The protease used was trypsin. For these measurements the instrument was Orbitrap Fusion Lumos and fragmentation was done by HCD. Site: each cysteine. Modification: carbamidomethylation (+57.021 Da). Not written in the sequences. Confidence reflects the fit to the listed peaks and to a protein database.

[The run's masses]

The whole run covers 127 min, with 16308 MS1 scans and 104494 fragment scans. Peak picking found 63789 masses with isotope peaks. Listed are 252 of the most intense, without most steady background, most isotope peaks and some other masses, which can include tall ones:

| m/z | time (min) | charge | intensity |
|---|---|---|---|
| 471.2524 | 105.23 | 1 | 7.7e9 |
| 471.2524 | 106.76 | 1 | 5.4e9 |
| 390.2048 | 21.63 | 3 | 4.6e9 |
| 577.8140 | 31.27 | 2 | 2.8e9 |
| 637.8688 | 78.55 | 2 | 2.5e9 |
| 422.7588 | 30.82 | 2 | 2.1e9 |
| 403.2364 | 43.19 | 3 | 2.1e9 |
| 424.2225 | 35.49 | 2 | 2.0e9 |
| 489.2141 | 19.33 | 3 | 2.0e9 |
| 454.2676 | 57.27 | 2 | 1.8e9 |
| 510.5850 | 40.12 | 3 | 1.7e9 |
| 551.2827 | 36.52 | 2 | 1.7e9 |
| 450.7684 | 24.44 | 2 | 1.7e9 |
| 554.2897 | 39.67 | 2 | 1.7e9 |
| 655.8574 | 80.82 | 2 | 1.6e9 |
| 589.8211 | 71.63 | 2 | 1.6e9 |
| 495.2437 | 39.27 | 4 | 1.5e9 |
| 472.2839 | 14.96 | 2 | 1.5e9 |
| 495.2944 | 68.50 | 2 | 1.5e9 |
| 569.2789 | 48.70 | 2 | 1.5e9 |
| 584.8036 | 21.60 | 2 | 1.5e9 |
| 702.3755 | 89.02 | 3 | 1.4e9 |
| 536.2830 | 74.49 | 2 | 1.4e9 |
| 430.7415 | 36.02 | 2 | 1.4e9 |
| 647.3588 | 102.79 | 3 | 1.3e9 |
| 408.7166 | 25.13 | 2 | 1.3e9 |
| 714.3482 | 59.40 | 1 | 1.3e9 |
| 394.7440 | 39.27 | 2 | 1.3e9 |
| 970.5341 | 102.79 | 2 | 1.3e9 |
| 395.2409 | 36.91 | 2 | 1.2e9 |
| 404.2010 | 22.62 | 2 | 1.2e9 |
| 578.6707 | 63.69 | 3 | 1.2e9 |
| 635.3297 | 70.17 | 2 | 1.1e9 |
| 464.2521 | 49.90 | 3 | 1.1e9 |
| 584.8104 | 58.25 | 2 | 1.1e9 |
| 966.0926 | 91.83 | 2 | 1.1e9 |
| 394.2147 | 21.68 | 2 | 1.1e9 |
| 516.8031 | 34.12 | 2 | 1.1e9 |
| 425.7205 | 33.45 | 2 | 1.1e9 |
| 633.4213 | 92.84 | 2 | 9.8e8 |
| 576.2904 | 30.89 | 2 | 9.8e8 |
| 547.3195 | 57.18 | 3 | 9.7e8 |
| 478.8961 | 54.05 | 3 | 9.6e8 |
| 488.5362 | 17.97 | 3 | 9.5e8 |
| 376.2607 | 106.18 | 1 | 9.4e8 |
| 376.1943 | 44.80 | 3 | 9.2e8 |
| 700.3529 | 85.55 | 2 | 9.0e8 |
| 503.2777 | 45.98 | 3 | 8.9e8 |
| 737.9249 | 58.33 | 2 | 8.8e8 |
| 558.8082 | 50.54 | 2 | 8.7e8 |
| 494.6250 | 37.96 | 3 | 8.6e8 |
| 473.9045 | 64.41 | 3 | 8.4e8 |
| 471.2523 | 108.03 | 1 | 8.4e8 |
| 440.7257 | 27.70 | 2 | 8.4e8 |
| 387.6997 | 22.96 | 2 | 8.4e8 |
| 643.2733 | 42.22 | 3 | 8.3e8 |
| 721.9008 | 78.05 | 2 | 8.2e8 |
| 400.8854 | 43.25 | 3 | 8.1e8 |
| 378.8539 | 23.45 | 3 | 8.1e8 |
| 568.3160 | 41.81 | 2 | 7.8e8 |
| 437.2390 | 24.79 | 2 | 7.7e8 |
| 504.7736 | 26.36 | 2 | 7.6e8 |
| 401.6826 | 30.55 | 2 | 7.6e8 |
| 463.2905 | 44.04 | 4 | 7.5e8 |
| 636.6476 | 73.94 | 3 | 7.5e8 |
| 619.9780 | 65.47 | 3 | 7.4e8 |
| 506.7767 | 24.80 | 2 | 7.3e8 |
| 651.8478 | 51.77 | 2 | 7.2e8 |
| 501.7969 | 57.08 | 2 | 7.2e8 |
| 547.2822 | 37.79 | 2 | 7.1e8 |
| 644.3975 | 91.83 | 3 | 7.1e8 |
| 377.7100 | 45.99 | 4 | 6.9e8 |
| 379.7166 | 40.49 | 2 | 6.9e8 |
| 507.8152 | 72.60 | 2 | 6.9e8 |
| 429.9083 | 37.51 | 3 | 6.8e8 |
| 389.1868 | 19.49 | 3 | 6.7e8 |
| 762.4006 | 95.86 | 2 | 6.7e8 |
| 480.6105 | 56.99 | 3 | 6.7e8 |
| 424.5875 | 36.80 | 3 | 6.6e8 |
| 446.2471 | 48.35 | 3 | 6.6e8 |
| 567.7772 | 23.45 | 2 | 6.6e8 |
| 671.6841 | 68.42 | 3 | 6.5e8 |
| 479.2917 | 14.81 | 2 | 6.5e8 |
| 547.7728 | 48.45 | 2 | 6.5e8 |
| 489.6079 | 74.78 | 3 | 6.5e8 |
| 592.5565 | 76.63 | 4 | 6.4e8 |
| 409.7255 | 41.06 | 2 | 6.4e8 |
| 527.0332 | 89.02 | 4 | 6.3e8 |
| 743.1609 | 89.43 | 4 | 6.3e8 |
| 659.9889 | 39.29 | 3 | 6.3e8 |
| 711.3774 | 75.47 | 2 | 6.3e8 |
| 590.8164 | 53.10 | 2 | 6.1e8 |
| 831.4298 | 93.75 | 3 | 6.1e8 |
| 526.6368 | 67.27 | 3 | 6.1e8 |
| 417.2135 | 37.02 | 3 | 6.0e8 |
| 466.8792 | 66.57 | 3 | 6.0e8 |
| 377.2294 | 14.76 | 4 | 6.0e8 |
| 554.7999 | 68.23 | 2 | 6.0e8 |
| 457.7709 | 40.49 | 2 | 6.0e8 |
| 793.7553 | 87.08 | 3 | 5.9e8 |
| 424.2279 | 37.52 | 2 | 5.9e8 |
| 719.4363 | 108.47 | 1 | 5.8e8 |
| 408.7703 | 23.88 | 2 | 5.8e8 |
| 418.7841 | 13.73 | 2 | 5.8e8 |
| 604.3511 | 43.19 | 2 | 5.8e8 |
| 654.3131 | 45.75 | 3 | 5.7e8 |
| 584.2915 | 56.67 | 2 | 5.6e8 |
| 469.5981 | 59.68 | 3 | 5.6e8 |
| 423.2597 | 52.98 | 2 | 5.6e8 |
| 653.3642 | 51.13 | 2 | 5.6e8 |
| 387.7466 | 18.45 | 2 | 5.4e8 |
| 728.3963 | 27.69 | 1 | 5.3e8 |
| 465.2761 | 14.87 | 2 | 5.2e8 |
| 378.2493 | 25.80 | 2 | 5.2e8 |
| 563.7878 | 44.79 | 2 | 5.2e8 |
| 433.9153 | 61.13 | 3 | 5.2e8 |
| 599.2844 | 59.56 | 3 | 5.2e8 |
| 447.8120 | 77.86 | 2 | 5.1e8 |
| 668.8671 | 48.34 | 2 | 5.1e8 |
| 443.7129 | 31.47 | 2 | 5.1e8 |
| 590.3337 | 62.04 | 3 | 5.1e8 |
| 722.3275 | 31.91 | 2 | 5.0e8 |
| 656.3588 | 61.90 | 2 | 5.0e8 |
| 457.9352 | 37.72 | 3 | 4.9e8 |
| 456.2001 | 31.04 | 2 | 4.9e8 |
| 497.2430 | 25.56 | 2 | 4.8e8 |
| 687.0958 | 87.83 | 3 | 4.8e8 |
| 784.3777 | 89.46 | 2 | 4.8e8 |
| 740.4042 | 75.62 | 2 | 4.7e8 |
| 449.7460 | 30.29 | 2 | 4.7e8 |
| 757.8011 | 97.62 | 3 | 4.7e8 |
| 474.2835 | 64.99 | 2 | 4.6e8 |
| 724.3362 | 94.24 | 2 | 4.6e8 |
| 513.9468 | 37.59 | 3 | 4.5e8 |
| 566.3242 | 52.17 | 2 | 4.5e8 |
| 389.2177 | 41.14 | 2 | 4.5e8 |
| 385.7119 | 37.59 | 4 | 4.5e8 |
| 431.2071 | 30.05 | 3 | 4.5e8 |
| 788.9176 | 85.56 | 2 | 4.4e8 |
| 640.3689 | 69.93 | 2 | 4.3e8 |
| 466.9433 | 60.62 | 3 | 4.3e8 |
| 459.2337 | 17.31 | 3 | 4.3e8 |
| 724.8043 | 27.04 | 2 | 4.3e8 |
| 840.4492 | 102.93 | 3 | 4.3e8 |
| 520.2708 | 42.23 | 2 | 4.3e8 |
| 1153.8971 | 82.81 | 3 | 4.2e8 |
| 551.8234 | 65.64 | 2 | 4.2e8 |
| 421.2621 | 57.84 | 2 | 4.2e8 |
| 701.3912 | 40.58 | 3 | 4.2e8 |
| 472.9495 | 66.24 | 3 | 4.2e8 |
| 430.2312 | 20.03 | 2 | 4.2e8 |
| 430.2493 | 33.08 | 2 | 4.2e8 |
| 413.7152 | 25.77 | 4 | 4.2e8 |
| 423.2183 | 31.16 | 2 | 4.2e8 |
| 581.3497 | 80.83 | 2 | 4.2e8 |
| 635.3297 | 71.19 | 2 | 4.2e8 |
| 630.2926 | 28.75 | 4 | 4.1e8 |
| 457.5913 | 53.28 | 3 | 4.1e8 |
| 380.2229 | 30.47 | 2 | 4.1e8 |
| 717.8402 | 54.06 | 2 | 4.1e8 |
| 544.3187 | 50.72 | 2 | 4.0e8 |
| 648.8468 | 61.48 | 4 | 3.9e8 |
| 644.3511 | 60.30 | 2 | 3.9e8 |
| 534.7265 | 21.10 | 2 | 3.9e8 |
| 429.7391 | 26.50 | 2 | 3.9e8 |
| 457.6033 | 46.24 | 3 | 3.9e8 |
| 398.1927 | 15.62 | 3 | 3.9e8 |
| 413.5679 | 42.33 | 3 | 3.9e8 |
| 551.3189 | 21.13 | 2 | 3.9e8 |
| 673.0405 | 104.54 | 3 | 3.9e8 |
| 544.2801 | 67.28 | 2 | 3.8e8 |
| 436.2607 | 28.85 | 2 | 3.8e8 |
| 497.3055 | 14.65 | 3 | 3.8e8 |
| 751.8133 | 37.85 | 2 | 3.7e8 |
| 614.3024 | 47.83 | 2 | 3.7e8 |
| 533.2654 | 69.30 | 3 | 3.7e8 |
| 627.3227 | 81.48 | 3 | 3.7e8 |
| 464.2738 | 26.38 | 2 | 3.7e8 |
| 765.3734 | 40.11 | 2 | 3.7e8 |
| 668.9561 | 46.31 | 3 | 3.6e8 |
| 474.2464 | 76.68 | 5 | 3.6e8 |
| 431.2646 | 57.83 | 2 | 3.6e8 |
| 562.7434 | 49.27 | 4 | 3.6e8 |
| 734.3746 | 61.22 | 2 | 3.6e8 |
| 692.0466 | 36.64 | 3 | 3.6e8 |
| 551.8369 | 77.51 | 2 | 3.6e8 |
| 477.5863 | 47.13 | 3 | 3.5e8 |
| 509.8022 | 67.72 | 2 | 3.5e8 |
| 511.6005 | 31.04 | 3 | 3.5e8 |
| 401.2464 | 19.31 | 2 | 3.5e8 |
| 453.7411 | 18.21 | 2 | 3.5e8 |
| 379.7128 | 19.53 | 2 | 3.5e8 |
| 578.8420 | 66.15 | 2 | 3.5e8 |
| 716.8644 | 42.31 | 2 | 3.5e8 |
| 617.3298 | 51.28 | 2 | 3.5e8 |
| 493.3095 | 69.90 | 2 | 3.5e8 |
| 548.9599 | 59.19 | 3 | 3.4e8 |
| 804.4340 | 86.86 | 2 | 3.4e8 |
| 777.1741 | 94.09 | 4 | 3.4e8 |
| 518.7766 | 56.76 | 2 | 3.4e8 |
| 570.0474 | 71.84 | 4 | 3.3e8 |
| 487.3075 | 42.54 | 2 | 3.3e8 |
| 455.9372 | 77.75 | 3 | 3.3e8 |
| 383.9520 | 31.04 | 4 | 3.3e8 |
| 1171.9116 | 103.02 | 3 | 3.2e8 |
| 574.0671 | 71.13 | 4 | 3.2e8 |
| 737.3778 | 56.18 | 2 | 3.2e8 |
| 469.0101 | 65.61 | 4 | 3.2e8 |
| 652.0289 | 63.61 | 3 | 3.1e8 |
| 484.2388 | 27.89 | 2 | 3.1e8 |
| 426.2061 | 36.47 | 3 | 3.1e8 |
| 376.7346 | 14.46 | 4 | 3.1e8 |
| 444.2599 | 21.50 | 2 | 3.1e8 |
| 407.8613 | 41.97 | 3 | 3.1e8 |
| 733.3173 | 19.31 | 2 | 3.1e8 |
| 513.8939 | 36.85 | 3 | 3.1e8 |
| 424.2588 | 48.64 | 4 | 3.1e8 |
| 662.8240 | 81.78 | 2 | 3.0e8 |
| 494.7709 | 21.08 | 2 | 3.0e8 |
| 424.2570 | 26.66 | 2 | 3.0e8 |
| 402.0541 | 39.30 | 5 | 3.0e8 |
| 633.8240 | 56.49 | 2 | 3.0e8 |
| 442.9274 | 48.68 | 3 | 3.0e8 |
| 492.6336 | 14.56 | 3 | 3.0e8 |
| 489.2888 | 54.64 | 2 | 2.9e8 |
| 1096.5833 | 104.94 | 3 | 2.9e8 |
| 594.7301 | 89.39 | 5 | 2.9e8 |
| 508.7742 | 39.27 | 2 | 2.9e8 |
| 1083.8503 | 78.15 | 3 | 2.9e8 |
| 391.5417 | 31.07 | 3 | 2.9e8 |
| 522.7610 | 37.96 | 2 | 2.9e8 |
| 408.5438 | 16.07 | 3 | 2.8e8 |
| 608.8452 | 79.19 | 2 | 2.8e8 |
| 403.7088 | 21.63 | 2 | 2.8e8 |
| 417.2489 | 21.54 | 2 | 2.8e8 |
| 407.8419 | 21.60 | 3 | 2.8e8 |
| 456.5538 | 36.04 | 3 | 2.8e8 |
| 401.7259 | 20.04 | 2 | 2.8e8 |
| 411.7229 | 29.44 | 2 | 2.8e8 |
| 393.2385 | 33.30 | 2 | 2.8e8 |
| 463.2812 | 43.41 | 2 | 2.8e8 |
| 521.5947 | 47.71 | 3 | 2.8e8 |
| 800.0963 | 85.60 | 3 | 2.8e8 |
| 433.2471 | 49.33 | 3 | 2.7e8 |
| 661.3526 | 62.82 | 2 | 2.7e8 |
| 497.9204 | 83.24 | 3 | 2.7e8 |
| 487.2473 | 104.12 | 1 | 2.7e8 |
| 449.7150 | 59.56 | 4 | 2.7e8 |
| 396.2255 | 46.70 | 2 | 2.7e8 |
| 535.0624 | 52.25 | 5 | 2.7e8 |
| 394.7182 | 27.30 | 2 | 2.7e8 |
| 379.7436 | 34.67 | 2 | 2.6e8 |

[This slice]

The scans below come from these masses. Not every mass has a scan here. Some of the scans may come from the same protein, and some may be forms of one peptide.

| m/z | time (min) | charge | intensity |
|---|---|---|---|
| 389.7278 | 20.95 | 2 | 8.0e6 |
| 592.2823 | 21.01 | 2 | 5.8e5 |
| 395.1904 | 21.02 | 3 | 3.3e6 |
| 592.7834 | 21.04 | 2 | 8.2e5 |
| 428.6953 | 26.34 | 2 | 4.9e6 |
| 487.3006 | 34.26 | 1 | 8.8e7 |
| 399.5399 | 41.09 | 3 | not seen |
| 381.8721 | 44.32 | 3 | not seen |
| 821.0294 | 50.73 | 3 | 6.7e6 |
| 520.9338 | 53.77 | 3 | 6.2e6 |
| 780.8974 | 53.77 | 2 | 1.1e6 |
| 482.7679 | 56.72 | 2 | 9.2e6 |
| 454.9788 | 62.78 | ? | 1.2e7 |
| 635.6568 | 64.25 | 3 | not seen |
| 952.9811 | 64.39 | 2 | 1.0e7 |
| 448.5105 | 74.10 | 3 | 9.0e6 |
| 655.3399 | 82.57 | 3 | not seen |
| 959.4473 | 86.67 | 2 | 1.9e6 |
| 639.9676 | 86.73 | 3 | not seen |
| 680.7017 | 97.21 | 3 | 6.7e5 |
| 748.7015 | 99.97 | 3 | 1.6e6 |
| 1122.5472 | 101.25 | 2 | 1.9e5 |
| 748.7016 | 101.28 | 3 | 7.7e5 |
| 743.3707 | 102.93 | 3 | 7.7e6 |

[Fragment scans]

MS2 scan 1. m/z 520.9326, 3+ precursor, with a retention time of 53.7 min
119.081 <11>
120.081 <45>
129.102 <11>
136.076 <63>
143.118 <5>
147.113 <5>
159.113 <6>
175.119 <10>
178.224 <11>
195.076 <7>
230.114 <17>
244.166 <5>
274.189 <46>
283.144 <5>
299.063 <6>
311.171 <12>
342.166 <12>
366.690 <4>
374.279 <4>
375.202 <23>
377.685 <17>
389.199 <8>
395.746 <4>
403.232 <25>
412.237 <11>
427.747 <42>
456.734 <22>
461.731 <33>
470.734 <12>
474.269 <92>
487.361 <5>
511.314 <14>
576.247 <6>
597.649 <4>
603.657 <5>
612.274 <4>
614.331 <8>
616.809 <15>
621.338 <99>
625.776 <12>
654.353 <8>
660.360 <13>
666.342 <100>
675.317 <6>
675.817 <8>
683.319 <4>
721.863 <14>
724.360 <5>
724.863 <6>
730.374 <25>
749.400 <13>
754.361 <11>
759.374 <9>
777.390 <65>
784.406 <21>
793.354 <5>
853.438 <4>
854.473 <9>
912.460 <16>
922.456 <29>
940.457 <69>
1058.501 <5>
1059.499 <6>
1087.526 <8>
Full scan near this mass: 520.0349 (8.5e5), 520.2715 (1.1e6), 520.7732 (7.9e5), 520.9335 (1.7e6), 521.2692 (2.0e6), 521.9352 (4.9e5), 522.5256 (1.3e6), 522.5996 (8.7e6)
Top hit: TQVREYYFAEVR
Certainty: 0.99
Annotated peaks: 175.12 y(1), 274.19 y(2), 403.23 y(3), 474.27 y(4), 621.34 y(5), 311.17 y(5)²⁺, 784.41 y(6), 616.81 y(9)²⁺, 666.34 y(10)²⁺, 730.37 y(11)²⁺, 230.11 b(2), 614.33 b(5), 777.39 b(6), 389.20 b(6)²⁺, 940.46 b(7), 470.73 b(7)²⁺, 1087.53 b(8), 1058.50 y(8)-H2O, 721.86 y(11)-NH3²⁺, 759.37 b(6)-H2O, 922.46 b(7)-H2O, 461.73 b(7)-H2O²⁺, 749.40 a(6), 912.46 a(7), 120.08 Imm-F, 136.08 Imm-Y, 1059.50 y(8)-H2O+i

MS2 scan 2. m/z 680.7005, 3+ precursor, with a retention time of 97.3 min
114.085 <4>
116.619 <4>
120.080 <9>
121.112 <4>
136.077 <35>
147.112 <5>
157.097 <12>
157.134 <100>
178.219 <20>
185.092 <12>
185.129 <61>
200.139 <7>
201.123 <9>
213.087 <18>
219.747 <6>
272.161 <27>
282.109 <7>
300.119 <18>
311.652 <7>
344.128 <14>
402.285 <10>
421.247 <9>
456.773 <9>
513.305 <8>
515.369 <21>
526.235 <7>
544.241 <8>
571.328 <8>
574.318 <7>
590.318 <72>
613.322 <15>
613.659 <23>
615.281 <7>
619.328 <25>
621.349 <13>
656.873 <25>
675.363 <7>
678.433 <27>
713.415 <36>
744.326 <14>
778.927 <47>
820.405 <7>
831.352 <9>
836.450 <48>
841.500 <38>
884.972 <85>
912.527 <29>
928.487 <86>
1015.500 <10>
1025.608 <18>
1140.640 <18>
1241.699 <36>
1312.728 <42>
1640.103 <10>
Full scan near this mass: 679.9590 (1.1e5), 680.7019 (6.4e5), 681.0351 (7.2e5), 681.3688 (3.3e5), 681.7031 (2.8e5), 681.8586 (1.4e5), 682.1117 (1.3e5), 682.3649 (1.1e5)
Top hit: ALSPDMLATDLAYYLVRK
Certainty: 0.99
Annotated peaks: 147.11 y(1), 402.29 y(3), 515.37 y(4), 678.43 y(5), 841.50 y(6), 421.25 y(6)²⁺, 912.53 y(7), 456.77 y(7)²⁺, 1025.61 y(8), 513.31 y(8)²⁺, 1140.64 y(9), 1241.70 y(10), 621.35 y(10)²⁺, 1312.73 y(11), 656.87 y(11)²⁺, 713.42 y(12)²⁺, 778.93 y(13)²⁺, 836.45 y(14)²⁺, 884.97 y(15)²⁺, 590.32 y(15)³⁺, 928.49 y(16)²⁺, 619.33 y(16)³⁺, 185.13 b(2), 272.16 b(3), 615.28 b(6), 157.13 a(2), 157.10 int SP-CO, 185.09 int SP, 201.12 int LS, 213.09 int PD, 282.11 int SPD-H2O, 300.12 int SPD, 344.13 int PDM, 136.08 Imm-Y

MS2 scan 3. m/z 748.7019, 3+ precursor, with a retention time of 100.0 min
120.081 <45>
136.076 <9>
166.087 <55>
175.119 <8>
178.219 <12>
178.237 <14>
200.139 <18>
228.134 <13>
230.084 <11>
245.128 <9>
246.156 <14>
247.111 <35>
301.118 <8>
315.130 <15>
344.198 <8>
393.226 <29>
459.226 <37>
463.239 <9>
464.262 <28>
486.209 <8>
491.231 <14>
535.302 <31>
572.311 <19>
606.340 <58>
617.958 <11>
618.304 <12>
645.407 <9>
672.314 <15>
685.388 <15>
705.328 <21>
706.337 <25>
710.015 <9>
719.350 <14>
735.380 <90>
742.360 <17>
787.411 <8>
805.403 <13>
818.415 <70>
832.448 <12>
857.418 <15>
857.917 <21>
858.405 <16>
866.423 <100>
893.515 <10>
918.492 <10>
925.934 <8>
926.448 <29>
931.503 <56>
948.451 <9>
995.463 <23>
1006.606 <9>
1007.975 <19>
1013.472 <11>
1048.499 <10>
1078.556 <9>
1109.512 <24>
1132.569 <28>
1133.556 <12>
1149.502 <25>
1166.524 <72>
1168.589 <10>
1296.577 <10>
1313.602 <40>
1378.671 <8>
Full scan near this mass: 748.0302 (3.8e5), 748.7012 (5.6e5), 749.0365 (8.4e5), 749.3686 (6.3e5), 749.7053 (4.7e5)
Top hit: VM[Oxidation]PFVDILFGNEMEAAAFAR
Certainty: 0.99
Annotated peaks: 175.12 y(1), 246.16 y(2), 393.23 y(3), 464.26 y(4), 535.30 y(5), 606.34 y(6), 735.38 y(7), 866.42 y(8), 995.46 y(9), 1109.51 y(10), 1166.52 y(11), 1313.60 y(12), 247.11 b(2), 491.23 b(4), 705.33 b(6), 818.42 b(7), 931.50 b(8), 1078.56 b(9), 1378.67 b(12), 1149.50 y(11)-NH3, 1296.58 y(12)-NH3, 463.24 a(4), 245.13 int PF, 344.20 int PFV, 459.23 int PFVD, 572.31 int PFVDI, 685.39 int PFVDIL, 120.08 Imm-F

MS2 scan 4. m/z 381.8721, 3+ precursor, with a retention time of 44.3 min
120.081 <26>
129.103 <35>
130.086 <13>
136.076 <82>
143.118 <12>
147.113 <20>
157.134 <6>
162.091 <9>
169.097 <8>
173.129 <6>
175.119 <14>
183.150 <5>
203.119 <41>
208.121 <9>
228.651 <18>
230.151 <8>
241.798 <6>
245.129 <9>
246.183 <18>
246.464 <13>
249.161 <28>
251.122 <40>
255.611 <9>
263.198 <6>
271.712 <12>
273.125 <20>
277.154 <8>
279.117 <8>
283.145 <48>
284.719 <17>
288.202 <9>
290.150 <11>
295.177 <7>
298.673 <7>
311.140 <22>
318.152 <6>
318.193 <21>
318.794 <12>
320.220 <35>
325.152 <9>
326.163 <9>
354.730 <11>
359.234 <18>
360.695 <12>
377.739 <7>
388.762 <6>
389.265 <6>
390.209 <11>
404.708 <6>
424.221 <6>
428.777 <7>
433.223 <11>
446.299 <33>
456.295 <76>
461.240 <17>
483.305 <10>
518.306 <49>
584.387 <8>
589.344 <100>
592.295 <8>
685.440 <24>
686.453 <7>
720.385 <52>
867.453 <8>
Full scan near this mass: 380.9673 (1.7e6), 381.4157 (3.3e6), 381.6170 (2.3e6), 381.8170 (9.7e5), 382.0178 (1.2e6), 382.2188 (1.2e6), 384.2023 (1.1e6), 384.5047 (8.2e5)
Top hit: IYFMAGASRK
Certainty: 0.99
Annotated peaks: 147.11 y(1), 518.31 y(5), 589.34 y(6), 295.18 y(6)²⁺, 720.39 y(7), 360.70 y(7)²⁺, 867.45 y(8), 277.15 b(2), 424.22 b(3), 129.10 y(1)-H2O, 130.09 y(1)-NH3, 249.16 a(2), 120.08 Imm-F, 136.08 Imm-Y

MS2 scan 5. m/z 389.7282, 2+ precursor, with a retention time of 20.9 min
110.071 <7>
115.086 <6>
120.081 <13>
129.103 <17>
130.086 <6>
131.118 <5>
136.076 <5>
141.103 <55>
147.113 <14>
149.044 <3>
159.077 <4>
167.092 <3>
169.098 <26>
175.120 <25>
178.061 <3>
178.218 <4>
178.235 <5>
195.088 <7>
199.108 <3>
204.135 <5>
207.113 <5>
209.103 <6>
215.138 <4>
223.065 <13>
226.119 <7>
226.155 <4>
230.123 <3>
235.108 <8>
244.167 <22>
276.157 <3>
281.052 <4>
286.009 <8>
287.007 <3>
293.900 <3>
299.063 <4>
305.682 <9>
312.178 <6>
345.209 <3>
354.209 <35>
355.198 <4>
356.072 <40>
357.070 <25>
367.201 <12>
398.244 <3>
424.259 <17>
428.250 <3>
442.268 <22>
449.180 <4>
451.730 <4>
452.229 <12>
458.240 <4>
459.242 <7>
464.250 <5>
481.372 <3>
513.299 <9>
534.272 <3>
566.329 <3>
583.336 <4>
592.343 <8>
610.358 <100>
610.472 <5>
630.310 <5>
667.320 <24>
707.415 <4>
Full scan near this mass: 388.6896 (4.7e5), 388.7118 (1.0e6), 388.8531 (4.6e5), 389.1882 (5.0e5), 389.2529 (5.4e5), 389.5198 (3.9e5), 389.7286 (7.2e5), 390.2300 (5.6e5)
Top hit: APPAPTPK
Certainty: 0.99
Annotated peaks: 147.11 y(1), 244.17 y(2), 442.27 y(4), 610.36 y(6), 305.68 y(6)²⁺, 707.42 y(7), 354.21 y(7)²⁺, 169.10 b(2), 129.10 y(1)-H2O, 130.09 y(1)-NH3, 226.16 y(2)-H2O, 424.26 y(4)-H2O, 592.34 y(6)-H2O, 141.10 a(2), 199.11 int PT, 367.20 int PAPT, 464.25 int PPAPT

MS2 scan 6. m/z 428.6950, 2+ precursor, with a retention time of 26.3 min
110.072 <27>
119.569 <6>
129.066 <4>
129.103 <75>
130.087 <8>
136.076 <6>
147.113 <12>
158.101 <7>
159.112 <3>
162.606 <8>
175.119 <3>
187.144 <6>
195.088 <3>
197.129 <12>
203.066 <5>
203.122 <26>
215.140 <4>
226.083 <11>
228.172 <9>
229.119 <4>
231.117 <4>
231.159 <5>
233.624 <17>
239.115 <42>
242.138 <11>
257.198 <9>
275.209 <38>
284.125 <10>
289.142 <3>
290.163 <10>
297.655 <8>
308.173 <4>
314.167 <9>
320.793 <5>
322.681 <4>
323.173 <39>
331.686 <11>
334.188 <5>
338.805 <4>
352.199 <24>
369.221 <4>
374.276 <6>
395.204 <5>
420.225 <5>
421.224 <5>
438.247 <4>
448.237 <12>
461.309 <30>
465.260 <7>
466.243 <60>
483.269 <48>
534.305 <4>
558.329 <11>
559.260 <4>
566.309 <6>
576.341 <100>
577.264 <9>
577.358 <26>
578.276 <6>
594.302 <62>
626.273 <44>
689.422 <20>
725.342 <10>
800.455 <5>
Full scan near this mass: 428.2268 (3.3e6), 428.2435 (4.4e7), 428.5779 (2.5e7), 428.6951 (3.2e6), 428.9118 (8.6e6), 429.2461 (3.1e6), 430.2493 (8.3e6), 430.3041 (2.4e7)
Top hit: MVCAGYR
Certainty: 0.95
Annotated peaks: 175.12 y(1), 395.20 y(3), 466.24 y(4), 233.62 y(4)²⁺, 626.27 y(5), 725.34 y(6), 231.12 b(2), 203.12 a(2), 136.08 Imm-Y

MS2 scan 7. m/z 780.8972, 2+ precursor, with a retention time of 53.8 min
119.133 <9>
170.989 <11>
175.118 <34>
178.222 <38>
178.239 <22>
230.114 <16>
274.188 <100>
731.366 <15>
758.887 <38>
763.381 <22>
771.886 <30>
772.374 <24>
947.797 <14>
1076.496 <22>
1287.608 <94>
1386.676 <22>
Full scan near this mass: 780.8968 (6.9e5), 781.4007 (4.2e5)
Same neutral mass as scan 1, at another charge and at about the same time. The peaks in common include that scan's b(2), y(1) and y(2).
Top hit: TQVREYYFAEVR
Certainty: 0.90
Annotated peaks: 175.12 y(1), 274.19 y(2), 1076.50 y(8), 230.11 b(2), 1287.61 b(10), 1386.68 b(11), 771.89 p-H2O²⁺, 772.37 p-NH3²⁺

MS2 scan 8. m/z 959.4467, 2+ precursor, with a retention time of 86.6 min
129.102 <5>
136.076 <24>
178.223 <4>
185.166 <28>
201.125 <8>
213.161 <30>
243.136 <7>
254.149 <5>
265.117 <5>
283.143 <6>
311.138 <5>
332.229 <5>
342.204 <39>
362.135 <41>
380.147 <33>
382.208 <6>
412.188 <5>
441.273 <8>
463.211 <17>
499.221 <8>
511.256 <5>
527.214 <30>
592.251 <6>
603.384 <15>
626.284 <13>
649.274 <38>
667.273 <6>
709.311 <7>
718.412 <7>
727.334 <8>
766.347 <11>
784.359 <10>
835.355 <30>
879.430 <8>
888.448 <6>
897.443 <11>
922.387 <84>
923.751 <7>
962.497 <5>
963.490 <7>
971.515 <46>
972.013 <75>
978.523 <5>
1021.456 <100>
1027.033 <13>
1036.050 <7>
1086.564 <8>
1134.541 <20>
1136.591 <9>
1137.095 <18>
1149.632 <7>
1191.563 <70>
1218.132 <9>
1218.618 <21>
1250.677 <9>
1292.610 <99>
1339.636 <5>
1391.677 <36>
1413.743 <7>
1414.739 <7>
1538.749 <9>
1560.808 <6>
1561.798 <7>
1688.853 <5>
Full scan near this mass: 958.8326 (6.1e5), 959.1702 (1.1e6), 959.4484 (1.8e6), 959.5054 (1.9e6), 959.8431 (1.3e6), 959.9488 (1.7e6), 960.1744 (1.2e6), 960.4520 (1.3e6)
Top hit: DTYFVTGIVSWGEGCAR
Certainty: 0.99
Annotated peaks: 463.21 y(4), 592.25 y(5), 649.27 y(6), 835.36 y(7), 922.39 y(8), 1021.46 y(9), 1134.54 y(10), 1191.56 y(11), 1292.61 y(12), 1391.68 y(13), 1538.75 y(14), 380.15 b(3), 527.21 b(4), 626.28 b(5), 727.33 b(6), 784.36 b(7), 897.44 b(8), 362.14 b(3)-H2O, 766.35 b(7)-H2O, 879.43 b(8)-H2O, 499.22 a(4), 185.17 int IV-CO, 201.13 int VT, 213.16 int IV, 265.12 int TY, 283.14 int YF-CO, 311.14 int YF, 412.19 int TYF, 511.26 int TYFV, 136.08 Imm-Y

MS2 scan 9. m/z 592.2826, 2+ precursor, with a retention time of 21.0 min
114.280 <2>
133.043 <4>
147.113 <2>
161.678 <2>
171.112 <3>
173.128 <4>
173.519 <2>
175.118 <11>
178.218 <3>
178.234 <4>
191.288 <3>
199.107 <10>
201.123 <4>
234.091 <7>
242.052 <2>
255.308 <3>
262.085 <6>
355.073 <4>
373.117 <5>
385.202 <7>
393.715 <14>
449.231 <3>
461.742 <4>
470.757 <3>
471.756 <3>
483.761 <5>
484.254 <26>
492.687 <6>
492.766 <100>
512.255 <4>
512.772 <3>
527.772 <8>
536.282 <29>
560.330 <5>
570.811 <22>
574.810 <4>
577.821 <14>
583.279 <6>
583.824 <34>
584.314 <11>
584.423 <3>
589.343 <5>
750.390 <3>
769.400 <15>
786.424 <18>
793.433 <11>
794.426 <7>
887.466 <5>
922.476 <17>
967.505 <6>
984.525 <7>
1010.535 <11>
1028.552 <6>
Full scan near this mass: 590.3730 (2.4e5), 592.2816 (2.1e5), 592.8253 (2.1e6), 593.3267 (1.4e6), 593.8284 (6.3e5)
Top hit: CTEGFNATRK
Certainty: 0.90
Annotated peaks: 147.11 y(1), 589.34 y(5), 793.43 y(7), 922.48 y(8), 461.74 y(8)²⁺, 262.09 b(2), 373.12 b(3)-H2O, 133.04 a(1), 234.09 a(2), 583.28 p-H2O²⁺

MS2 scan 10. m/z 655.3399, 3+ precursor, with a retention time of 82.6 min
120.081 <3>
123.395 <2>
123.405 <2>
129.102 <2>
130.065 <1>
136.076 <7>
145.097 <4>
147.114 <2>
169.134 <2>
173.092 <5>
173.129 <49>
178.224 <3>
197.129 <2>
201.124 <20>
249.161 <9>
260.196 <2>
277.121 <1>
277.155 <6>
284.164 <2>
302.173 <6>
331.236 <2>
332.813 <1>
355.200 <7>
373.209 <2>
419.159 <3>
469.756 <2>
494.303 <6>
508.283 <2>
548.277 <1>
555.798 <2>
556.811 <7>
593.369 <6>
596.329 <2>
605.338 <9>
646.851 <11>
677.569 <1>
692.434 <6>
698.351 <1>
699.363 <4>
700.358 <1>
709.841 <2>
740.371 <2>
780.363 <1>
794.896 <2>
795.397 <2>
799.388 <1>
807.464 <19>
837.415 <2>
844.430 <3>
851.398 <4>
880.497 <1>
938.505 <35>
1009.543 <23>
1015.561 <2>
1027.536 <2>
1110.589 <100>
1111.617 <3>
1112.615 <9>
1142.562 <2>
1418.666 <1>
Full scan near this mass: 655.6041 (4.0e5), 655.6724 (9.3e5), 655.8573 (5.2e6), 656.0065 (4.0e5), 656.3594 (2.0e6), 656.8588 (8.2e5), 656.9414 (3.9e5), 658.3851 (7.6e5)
Top hit: YLVAVDESVHTLEDFVK
Certainty: 0.90
Annotated peaks: 147.11 y(1), 197.13 y(3)²⁺, 508.28 y(4), 1418.67 y(12), 709.84 y(12)²⁺, 794.90 y(14)²⁺, 844.43 y(15)²⁺, 277.16 b(2), 129.10 y(1)-H2O, 548.28 b(10)-H2O²⁺, 249.16 a(2), 120.08 Imm-F, 136.08 Imm-Y, 795.40 y(14)²⁺+i
Likely co-fragmented peptide: TVTAMDVVYALK (2+), giving 201.12 b(2), 260.20 y(2), 302.17 b(3), 331.24 y(3), 373.21 b(4), 593.37 y(5), 692.43 y(6), 807.46 y(7), 938.51 y(8), 1009.54 y(9), 1110.59 y(10)

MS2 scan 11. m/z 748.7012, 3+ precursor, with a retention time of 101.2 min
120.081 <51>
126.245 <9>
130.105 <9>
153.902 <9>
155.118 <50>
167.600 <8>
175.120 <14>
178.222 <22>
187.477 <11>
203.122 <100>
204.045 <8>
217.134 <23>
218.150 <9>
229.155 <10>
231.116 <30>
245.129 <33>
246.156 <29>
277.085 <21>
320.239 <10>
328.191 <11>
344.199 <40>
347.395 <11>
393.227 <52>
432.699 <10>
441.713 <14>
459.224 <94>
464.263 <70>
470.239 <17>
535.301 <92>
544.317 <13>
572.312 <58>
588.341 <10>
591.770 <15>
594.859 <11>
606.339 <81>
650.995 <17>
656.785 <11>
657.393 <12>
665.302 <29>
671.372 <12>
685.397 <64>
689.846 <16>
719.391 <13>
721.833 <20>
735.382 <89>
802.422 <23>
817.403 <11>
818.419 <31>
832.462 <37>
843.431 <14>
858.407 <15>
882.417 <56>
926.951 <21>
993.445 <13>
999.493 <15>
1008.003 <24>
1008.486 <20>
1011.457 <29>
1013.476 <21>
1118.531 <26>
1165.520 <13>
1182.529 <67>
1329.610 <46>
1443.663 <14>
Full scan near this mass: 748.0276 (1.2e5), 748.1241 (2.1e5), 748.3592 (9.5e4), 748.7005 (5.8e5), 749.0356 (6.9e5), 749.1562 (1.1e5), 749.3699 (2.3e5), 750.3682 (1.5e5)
Same precursor as scan 3. A modification may sit on another residue here, which would move the fragments between the two sites. The peaks in common include that scan's y(1), y(2), y(3), y(4), y(5), y(6) and y(7).
Top hit: VMPFVDILFGNEM[Oxidation]EAAAFAR
Certainty: 0.99
Annotated peaks: 175.12 y(1), 246.16 y(2), 393.23 y(3), 464.26 y(4), 535.30 y(5), 606.34 y(6), 735.38 y(7), 882.42 y(8), 441.71 y(8)²⁺, 1011.46 y(9), 1182.53 y(11), 591.77 y(11)²⁺, 1329.61 y(12), 665.30 y(12)²⁺, 231.12 b(2), 802.42 b(7), 818.42 y(8)-CH4SO, 993.45 y(9)-H2O, 1118.53 y(11)-CH4SO, 656.79 y(12)-NH3²⁺, 203.12 a(2), 217.13 int PF-CO, 245.13 int PF, 277.09 int EM[Oxidation], 344.20 int PFV, 459.22 int PFVD, 572.31 int PFVDI, 685.40 int PFVDIL, 120.08 Imm-F

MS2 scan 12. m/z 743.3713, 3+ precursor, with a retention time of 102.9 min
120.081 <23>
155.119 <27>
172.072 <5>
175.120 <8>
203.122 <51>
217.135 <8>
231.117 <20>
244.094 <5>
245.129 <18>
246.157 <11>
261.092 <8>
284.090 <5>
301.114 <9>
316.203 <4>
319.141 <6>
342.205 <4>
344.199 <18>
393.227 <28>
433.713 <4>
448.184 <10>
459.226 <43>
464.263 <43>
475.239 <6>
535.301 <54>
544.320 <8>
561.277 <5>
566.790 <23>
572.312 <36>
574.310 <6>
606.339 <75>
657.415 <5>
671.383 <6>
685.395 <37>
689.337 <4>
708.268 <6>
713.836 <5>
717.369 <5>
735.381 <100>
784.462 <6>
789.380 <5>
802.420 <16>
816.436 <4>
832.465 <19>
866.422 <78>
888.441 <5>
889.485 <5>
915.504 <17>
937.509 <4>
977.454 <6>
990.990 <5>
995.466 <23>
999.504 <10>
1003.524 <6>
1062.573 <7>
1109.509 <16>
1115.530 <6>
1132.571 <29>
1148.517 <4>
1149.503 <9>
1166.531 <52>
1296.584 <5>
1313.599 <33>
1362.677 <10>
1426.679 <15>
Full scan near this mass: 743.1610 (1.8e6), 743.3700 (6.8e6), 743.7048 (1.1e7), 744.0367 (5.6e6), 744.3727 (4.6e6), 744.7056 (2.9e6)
Relative to scan 11, this peptide measures about 15.99 Da lighter. Shared peaks include scan 11's b(7), y(1), y(2), y(3), y(4), y(5), y(6) and y(7). Shifted by that mass, divided by the ion's charge: that scan's y(8) to 866.42, y(8)²⁺ to 433.71, y(9) to 995.47, y(11) to 1166.53, y(12) to 1313.60.
Top hit: VMPFVDILFGNEMEAAAFAR
Certainty: 0.99
Annotated peaks: 175.12 y(1), 246.16 y(2), 393.23 y(3), 464.26 y(4), 535.30 y(5), 606.34 y(6), 735.38 y(7), 866.42 y(8), 433.71 y(8)²⁺, 995.47 y(9), 1109.51 y(10), 1166.53 y(11), 1313.60 y(12), 1426.68 y(13), 999.50 y(18)²⁺, 231.12 b(2), 475.24 b(4), 574.31 b(5), 689.34 b(6), 802.42 b(7), 915.50 b(8), 1062.57 b(9), 1362.68 b(12), 717.37 y(7)-H2O, 977.45 y(9)-H2O, 1148.52 y(11)-H2O, 1149.50 y(11)-NH3, 1296.58 y(12)-NH3, 990.99 y(18)-NH3²⁺, 203.12 a(2), 172.07 int GN, 217.14 int PF-CO, 244.09 int NE, 245.13 int PF, 261.09 int EM, 301.11 int GNE, 319.14 int FGN, 342.21 int DIL, 344.20 int PFV, 448.18 int FGNE, 459.23 int PFVD, 572.31 int PFVDI, 685.40 int PFVDIL, 120.08 Imm-F

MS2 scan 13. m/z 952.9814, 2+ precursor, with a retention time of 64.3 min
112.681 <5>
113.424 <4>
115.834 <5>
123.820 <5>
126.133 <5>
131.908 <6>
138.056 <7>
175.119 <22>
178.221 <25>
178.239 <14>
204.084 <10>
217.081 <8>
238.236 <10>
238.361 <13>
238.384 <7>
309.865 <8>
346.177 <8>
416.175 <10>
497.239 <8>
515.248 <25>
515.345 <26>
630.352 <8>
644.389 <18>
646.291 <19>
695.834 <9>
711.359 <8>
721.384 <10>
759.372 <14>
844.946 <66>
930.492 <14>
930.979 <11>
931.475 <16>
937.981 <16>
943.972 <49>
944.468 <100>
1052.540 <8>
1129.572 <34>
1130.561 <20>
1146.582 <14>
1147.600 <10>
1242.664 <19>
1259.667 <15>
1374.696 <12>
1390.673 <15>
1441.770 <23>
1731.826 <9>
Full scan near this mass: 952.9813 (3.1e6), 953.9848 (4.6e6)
Top hit: SEVQAMLGQSTEELRAR
Certainty: 0.99
Annotated peaks: 175.12 y(1), 515.35 y(4), 644.39 y(5), 1146.58 y(10), 1259.67 y(11), 844.95 y(15)²⁺, 217.08 b(2), 515.25 b(5), 646.29 b(6), 759.37 b(7), 944.47 b(9), 1129.57 y(10)-NH3, 1242.66 y(11)-NH3, 497.24 b(5)-H2O, 943.97 p-H2O²⁺

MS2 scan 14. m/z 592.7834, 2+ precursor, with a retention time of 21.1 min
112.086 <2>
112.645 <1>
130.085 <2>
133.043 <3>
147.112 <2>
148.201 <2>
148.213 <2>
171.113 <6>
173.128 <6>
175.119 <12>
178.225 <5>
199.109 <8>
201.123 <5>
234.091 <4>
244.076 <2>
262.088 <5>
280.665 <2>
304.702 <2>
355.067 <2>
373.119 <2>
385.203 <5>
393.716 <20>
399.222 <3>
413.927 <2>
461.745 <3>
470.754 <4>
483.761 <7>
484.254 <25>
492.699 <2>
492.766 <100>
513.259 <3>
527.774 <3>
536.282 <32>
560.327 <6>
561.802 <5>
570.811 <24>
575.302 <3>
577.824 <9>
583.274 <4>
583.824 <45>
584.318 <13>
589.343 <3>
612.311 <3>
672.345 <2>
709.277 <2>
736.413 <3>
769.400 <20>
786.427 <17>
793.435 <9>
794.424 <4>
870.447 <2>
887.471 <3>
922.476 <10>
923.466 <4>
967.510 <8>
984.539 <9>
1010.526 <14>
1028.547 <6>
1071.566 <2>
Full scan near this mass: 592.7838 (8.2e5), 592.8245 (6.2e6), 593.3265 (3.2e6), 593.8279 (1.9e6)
Top hit: CTEGFNATRK via the M+1 peak
Certainty: 0.85
Annotated peaks: 147.11 y(1), 589.34 y(5), 736.41 y(6), 793.44 y(7), 922.48 y(8), 461.75 y(8)²⁺, 262.09 b(2), 130.09 y(1)-NH3, 244.08 b(2)-H2O, 373.12 b(3)-H2O, 133.04 a(1), 234.09 a(2), 583.27 p-H2O²⁺, 112.09 Imm-R-NH3

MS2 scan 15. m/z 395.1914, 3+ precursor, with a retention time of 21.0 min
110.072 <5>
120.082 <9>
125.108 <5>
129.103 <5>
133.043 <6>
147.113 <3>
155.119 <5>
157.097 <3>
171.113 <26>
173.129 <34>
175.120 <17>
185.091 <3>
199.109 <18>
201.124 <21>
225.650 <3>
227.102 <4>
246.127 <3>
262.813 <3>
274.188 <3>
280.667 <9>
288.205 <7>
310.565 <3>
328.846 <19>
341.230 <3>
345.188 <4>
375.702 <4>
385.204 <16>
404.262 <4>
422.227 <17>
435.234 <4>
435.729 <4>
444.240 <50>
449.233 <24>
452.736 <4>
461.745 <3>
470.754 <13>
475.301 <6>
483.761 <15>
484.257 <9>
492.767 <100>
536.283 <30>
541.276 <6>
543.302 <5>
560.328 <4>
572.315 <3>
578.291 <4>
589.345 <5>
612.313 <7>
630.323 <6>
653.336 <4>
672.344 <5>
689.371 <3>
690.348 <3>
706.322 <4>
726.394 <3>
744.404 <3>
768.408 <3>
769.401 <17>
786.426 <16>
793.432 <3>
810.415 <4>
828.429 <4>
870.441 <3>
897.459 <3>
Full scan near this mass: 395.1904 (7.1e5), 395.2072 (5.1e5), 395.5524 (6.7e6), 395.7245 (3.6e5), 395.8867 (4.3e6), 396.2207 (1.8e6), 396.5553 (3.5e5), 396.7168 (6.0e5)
Same neutral mass as scan 9, at another charge and at about the same time. Shared peaks include scan 9's y(1), y(5), y(7) and y(8)²⁺.
Top hit: CTEGFNATRK
Certainty: 0.90
Annotated peaks: 147.11 y(1), 404.26 y(3), 475.30 y(4), 589.35 y(5), 793.43 y(7), 461.75 y(8)²⁺, 129.10 y(1)-H2O, 572.32 y(5)-NH3, 452.74 y(8)-H2O²⁺, 133.04 a(1), 120.08 Imm-F

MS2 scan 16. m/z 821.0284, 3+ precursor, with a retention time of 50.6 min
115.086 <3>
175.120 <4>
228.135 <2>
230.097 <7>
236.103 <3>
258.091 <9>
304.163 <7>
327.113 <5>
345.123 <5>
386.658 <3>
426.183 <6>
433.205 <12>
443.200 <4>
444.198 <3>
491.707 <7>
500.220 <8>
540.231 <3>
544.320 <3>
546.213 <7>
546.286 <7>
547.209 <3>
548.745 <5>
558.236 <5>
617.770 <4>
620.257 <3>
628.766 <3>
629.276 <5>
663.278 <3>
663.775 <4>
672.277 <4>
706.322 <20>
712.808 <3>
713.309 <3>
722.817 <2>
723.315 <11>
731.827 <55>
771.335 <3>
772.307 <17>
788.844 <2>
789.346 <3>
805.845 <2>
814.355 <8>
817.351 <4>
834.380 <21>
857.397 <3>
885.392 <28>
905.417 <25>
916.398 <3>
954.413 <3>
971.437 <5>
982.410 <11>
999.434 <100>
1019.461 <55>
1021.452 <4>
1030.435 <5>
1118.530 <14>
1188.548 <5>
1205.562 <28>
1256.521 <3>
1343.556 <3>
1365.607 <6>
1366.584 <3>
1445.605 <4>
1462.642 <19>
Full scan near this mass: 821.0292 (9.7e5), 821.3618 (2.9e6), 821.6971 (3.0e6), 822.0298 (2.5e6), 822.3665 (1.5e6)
Top hit: NCRDPELNPCSVNAQCIEER
Certainty: 0.99
Annotated peaks: 175.12 y(1), 304.16 y(2), 433.21 y(3), 546.29 y(4), 706.32 y(5), 834.38 y(6), 905.42 y(7), 1019.46 y(8), 1118.53 y(9), 1205.56 y(10), 1462.64 y(12), 731.83 y(12)²⁺, 788.84 y(13)²⁺, 546.21 b(4), 772.31 b(6), 386.66 b(6)²⁺, 885.39 b(7), 443.20 b(7)²⁺, 999.43 b(8), 500.22 b(8)²⁺, 548.75 b(9)²⁺, 1256.52 b(10), 628.77 b(10)²⁺, 1343.56 b(11), 672.28 b(11)²⁺, 814.36 b(14)²⁺, 817.35 y(6)-NH3, 722.82 y(12)-H2O²⁺, 723.32 y(12)-NH3²⁺, 982.41 b(8)-NH3, 491.71 b(8)-NH3²⁺, 540.23 b(9)-NH3²⁺, 663.28 b(11)-H2O²⁺, 712.81 b(12)-H2O²⁺, 805.85 b(14)-NH3²⁺, 857.40 a(7), 971.44 a(8), 228.14 int LN, 230.10 int PC-CO, 258.09 int PC, 327.11 int PCS-H2O, 345.12 int PCS, 558.24 int PCSVN, 629.28 int PCSVNA, 663.78 b(11)-H2O²⁺+i, 713.31 b(12)-H2O²⁺+i, 789.35 y(13)²⁺+i

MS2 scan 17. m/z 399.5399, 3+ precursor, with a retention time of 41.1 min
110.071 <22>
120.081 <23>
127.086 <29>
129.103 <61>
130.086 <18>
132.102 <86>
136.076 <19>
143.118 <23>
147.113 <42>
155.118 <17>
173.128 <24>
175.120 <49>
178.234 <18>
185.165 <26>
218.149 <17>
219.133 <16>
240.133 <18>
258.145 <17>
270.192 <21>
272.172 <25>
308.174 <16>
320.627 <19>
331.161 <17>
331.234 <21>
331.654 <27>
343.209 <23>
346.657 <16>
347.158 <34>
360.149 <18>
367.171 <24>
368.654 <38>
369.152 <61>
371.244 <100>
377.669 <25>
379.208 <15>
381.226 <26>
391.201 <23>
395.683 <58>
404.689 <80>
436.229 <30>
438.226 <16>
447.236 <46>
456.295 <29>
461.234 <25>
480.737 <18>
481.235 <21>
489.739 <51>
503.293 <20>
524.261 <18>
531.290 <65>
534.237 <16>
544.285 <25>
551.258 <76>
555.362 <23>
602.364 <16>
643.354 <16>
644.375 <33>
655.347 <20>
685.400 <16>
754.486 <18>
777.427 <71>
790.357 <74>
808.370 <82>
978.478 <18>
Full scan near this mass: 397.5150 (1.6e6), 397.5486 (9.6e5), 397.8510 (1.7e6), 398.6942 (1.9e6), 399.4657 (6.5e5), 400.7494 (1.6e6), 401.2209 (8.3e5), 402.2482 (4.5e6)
Top hit: EHRQEAGLGSL
Certainty: 0.98
Annotated peaks: 132.10 y(1), 219.13 y(2), 551.26 b(4), 808.37 b(7), 404.69 b(7)²⁺, 461.23 b(8)²⁺, 978.48 b(9), 489.74 b(9)²⁺, 258.15 y(3)-H2O, 534.24 b(4)-NH3, 331.65 b(5)-H2O²⁺, 367.17 b(6)-H2O²⁺, 790.36 b(7)-H2O, 395.68 b(7)-H2O²⁺, 480.74 b(9)-H2O²⁺, 481.24 b(9)-NH3²⁺, 524.26 b(10)-H2O²⁺, 110.07 Imm-H

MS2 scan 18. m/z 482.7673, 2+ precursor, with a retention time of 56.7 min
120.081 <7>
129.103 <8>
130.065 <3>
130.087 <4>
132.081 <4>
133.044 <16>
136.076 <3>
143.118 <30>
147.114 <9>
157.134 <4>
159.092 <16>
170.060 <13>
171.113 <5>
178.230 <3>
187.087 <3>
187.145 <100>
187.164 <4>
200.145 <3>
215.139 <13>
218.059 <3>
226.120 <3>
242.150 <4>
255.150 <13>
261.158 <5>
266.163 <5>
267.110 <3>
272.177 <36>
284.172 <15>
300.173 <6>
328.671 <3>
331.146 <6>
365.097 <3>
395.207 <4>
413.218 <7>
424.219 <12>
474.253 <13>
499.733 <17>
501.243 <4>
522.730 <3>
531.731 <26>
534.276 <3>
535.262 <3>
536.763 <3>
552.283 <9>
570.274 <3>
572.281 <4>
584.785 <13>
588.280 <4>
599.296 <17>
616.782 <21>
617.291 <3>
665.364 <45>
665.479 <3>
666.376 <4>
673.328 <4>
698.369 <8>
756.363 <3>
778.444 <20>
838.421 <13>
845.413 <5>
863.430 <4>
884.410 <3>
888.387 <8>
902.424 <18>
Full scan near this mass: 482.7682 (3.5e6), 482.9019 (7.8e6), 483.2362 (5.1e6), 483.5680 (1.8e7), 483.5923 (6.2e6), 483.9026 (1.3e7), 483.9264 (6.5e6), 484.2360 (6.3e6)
Top hit: WIIQYNK
Certainty: 0.99
Annotated peaks: 147.11 y(1), 261.16 y(2), 424.22 y(3), 552.28 y(4), 665.36 y(5), 778.44 y(6), 300.17 b(2), 129.10 y(1)-H2O, 130.09 y(1)-NH3, 535.26 y(4)-NH3, 272.18 a(2), 474.25 p-NH3²⁺, 136.08 Imm-Y, 159.09 Imm-W
Likely co-fragmented peptide: TLGLCGM[Oxidation]VWEHK (3+), giving 215.14 b(2), 284.17 y(2), 413.22 y(3), 599.30 y(4), 698.37 y(5), 902.42 y(7)

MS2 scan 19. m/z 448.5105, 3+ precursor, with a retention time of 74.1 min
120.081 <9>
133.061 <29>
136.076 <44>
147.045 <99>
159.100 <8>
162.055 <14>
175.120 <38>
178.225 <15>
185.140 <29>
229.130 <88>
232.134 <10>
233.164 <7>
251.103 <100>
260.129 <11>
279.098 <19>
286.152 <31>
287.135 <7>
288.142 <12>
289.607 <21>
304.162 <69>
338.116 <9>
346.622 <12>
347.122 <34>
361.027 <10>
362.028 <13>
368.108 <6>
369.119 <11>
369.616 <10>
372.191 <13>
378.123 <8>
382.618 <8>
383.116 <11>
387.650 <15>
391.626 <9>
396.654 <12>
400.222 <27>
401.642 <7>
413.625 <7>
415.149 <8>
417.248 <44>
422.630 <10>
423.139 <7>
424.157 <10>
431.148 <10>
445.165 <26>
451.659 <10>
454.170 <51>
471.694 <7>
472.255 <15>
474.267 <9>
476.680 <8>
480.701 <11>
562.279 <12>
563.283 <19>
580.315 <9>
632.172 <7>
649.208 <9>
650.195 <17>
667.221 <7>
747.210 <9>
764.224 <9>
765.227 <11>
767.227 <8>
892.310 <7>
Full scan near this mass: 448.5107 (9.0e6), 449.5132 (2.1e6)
Top hit: DYIFGDYIER, carrying an iron(III) ion in place of three protons (+52.911 Da) at an undetermined site
Certainty: 0.90
Annotated peaks: 175.12 y(1), 304.16 y(2), 417.25 y(3), 580.32 y(4), 476.68 y(7)²⁺, 279.10 b(2), 764.22 b(6), 286.15 y(2)-H2O, 287.14 y(2)-NH3, 400.22 y(3)-NH3, 563.28 y(4)-NH3, 251.10 a(2), 120.08 Imm-F, 136.08 Imm-Y

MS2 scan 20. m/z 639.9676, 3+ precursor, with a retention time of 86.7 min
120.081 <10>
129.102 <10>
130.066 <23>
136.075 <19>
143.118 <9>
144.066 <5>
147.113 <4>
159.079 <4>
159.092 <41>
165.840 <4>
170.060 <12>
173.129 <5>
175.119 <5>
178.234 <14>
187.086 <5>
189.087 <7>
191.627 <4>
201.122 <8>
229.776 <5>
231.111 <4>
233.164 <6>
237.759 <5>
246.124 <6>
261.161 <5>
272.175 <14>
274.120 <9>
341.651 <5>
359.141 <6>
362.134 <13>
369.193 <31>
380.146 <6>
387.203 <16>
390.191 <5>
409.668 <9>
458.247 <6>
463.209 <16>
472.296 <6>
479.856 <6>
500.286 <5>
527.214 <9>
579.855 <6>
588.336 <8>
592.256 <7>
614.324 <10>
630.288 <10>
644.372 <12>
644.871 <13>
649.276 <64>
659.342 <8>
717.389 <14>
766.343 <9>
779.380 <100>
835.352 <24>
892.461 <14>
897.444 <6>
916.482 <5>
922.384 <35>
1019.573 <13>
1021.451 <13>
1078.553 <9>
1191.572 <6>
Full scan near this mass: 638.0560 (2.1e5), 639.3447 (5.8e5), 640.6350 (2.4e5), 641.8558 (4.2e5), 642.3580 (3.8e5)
The same neutral mass as scan 8, at another charge and at about the same time. The peaks in common include that scan's b(8), y(4), y(5), y(6), y(7), y(8), y(9) and y(11).
Top hit: DTYFVTGIVSWGEGCAR
Certainty: 0.99
Annotated peaks: 175.12 y(1), 463.21 y(4), 592.26 y(5), 649.28 y(6), 835.35 y(7), 922.38 y(8), 1021.45 y(9), 1191.57 y(11), 380.15 b(3), 527.21 b(4), 897.44 b(8), 409.67 y(7)-NH3²⁺, 362.13 b(3)-H2O, 766.34 b(7)-H2O, 189.09 a(2), 120.08 Imm-F, 136.08 Imm-Y, 159.09 Imm-W

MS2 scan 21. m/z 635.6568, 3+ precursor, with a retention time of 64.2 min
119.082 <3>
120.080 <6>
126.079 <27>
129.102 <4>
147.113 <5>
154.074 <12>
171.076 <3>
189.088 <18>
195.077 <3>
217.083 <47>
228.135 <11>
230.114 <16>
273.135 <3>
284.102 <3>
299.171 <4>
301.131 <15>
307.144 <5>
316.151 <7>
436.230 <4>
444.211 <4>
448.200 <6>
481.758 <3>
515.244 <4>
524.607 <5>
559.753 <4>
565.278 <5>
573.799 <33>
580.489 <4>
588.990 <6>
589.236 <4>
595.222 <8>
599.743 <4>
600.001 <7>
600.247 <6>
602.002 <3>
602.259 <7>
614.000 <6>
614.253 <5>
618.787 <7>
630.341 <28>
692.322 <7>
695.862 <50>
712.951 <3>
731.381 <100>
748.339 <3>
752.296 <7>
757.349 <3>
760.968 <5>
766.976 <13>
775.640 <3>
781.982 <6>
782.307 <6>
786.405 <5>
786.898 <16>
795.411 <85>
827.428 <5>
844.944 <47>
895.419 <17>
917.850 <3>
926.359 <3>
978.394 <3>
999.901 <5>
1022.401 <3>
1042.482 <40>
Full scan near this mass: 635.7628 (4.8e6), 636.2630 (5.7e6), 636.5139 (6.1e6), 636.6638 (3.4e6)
The same neutral mass as scan 13, at another charge and at about the same time. Recurring here: that scan's b(2), b(5) and y(15)²⁺.
Top hit: SEVQAMLGQSTEELRAR
Certainty: 0.90
Annotated peaks: 573.80 y(10)²⁺, 630.34 y(11)²⁺, 695.86 y(12)²⁺, 731.38 y(13)²⁺, 795.41 y(14)²⁺, 844.94 y(15)²⁺, 217.08 b(2), 316.15 b(3), 444.21 b(4), 515.24 b(5), 786.41 y(14)-H2O²⁺, 786.90 y(14)-NH3²⁺, 189.09 a(2), 228.14 int VQ, 299.17 int VQA

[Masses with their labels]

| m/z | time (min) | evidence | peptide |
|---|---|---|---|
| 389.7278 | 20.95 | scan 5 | APPAPTPK |
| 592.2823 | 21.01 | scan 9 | CTEGFNATRK |
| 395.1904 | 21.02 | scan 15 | CTEGFNATRK |
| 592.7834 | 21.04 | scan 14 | CTEGFNATRK via the M+1 peak |
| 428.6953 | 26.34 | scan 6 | MVCAGYR |
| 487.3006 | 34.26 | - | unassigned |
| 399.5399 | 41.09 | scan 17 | EHRQEAGLGSL |
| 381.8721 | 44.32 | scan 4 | IYFMAGASRK |
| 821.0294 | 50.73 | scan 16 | NCRDPELNPCSVNAQCIEER |
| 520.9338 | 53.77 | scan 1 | TQVREYYFAEVR |
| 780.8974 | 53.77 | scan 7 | TQVREYYFAEVR |
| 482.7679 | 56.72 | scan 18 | WIIQYNK |
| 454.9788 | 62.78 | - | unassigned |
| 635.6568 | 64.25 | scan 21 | SEVQAMLGQSTEELRAR |
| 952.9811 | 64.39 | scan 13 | SEVQAMLGQSTEELRAR |
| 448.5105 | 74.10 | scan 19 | DYIFGDYIER with an iron(III) ion in place of three protons (+52.911 Da); the site is not settled |
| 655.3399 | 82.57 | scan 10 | YLVAVDESVHTLEDFVK |
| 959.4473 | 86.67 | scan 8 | DTYFVTGIVSWGEGCAR |
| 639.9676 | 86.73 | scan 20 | DTYFVTGIVSWGEGCAR |
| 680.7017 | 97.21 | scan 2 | ALSPDMLATDLAYYLVRK |
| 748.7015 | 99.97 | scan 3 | VM[Oxidation]PFVDILFGNEMEAAAFAR |
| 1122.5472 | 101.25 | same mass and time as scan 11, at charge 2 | VMPFVDILFGNEM[Oxidation]EAAAFAR |
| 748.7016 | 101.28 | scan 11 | VMPFVDILFGNEM[Oxidation]EAAAFAR |
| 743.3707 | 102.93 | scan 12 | VMPFVDILFGNEMEAAAFAR |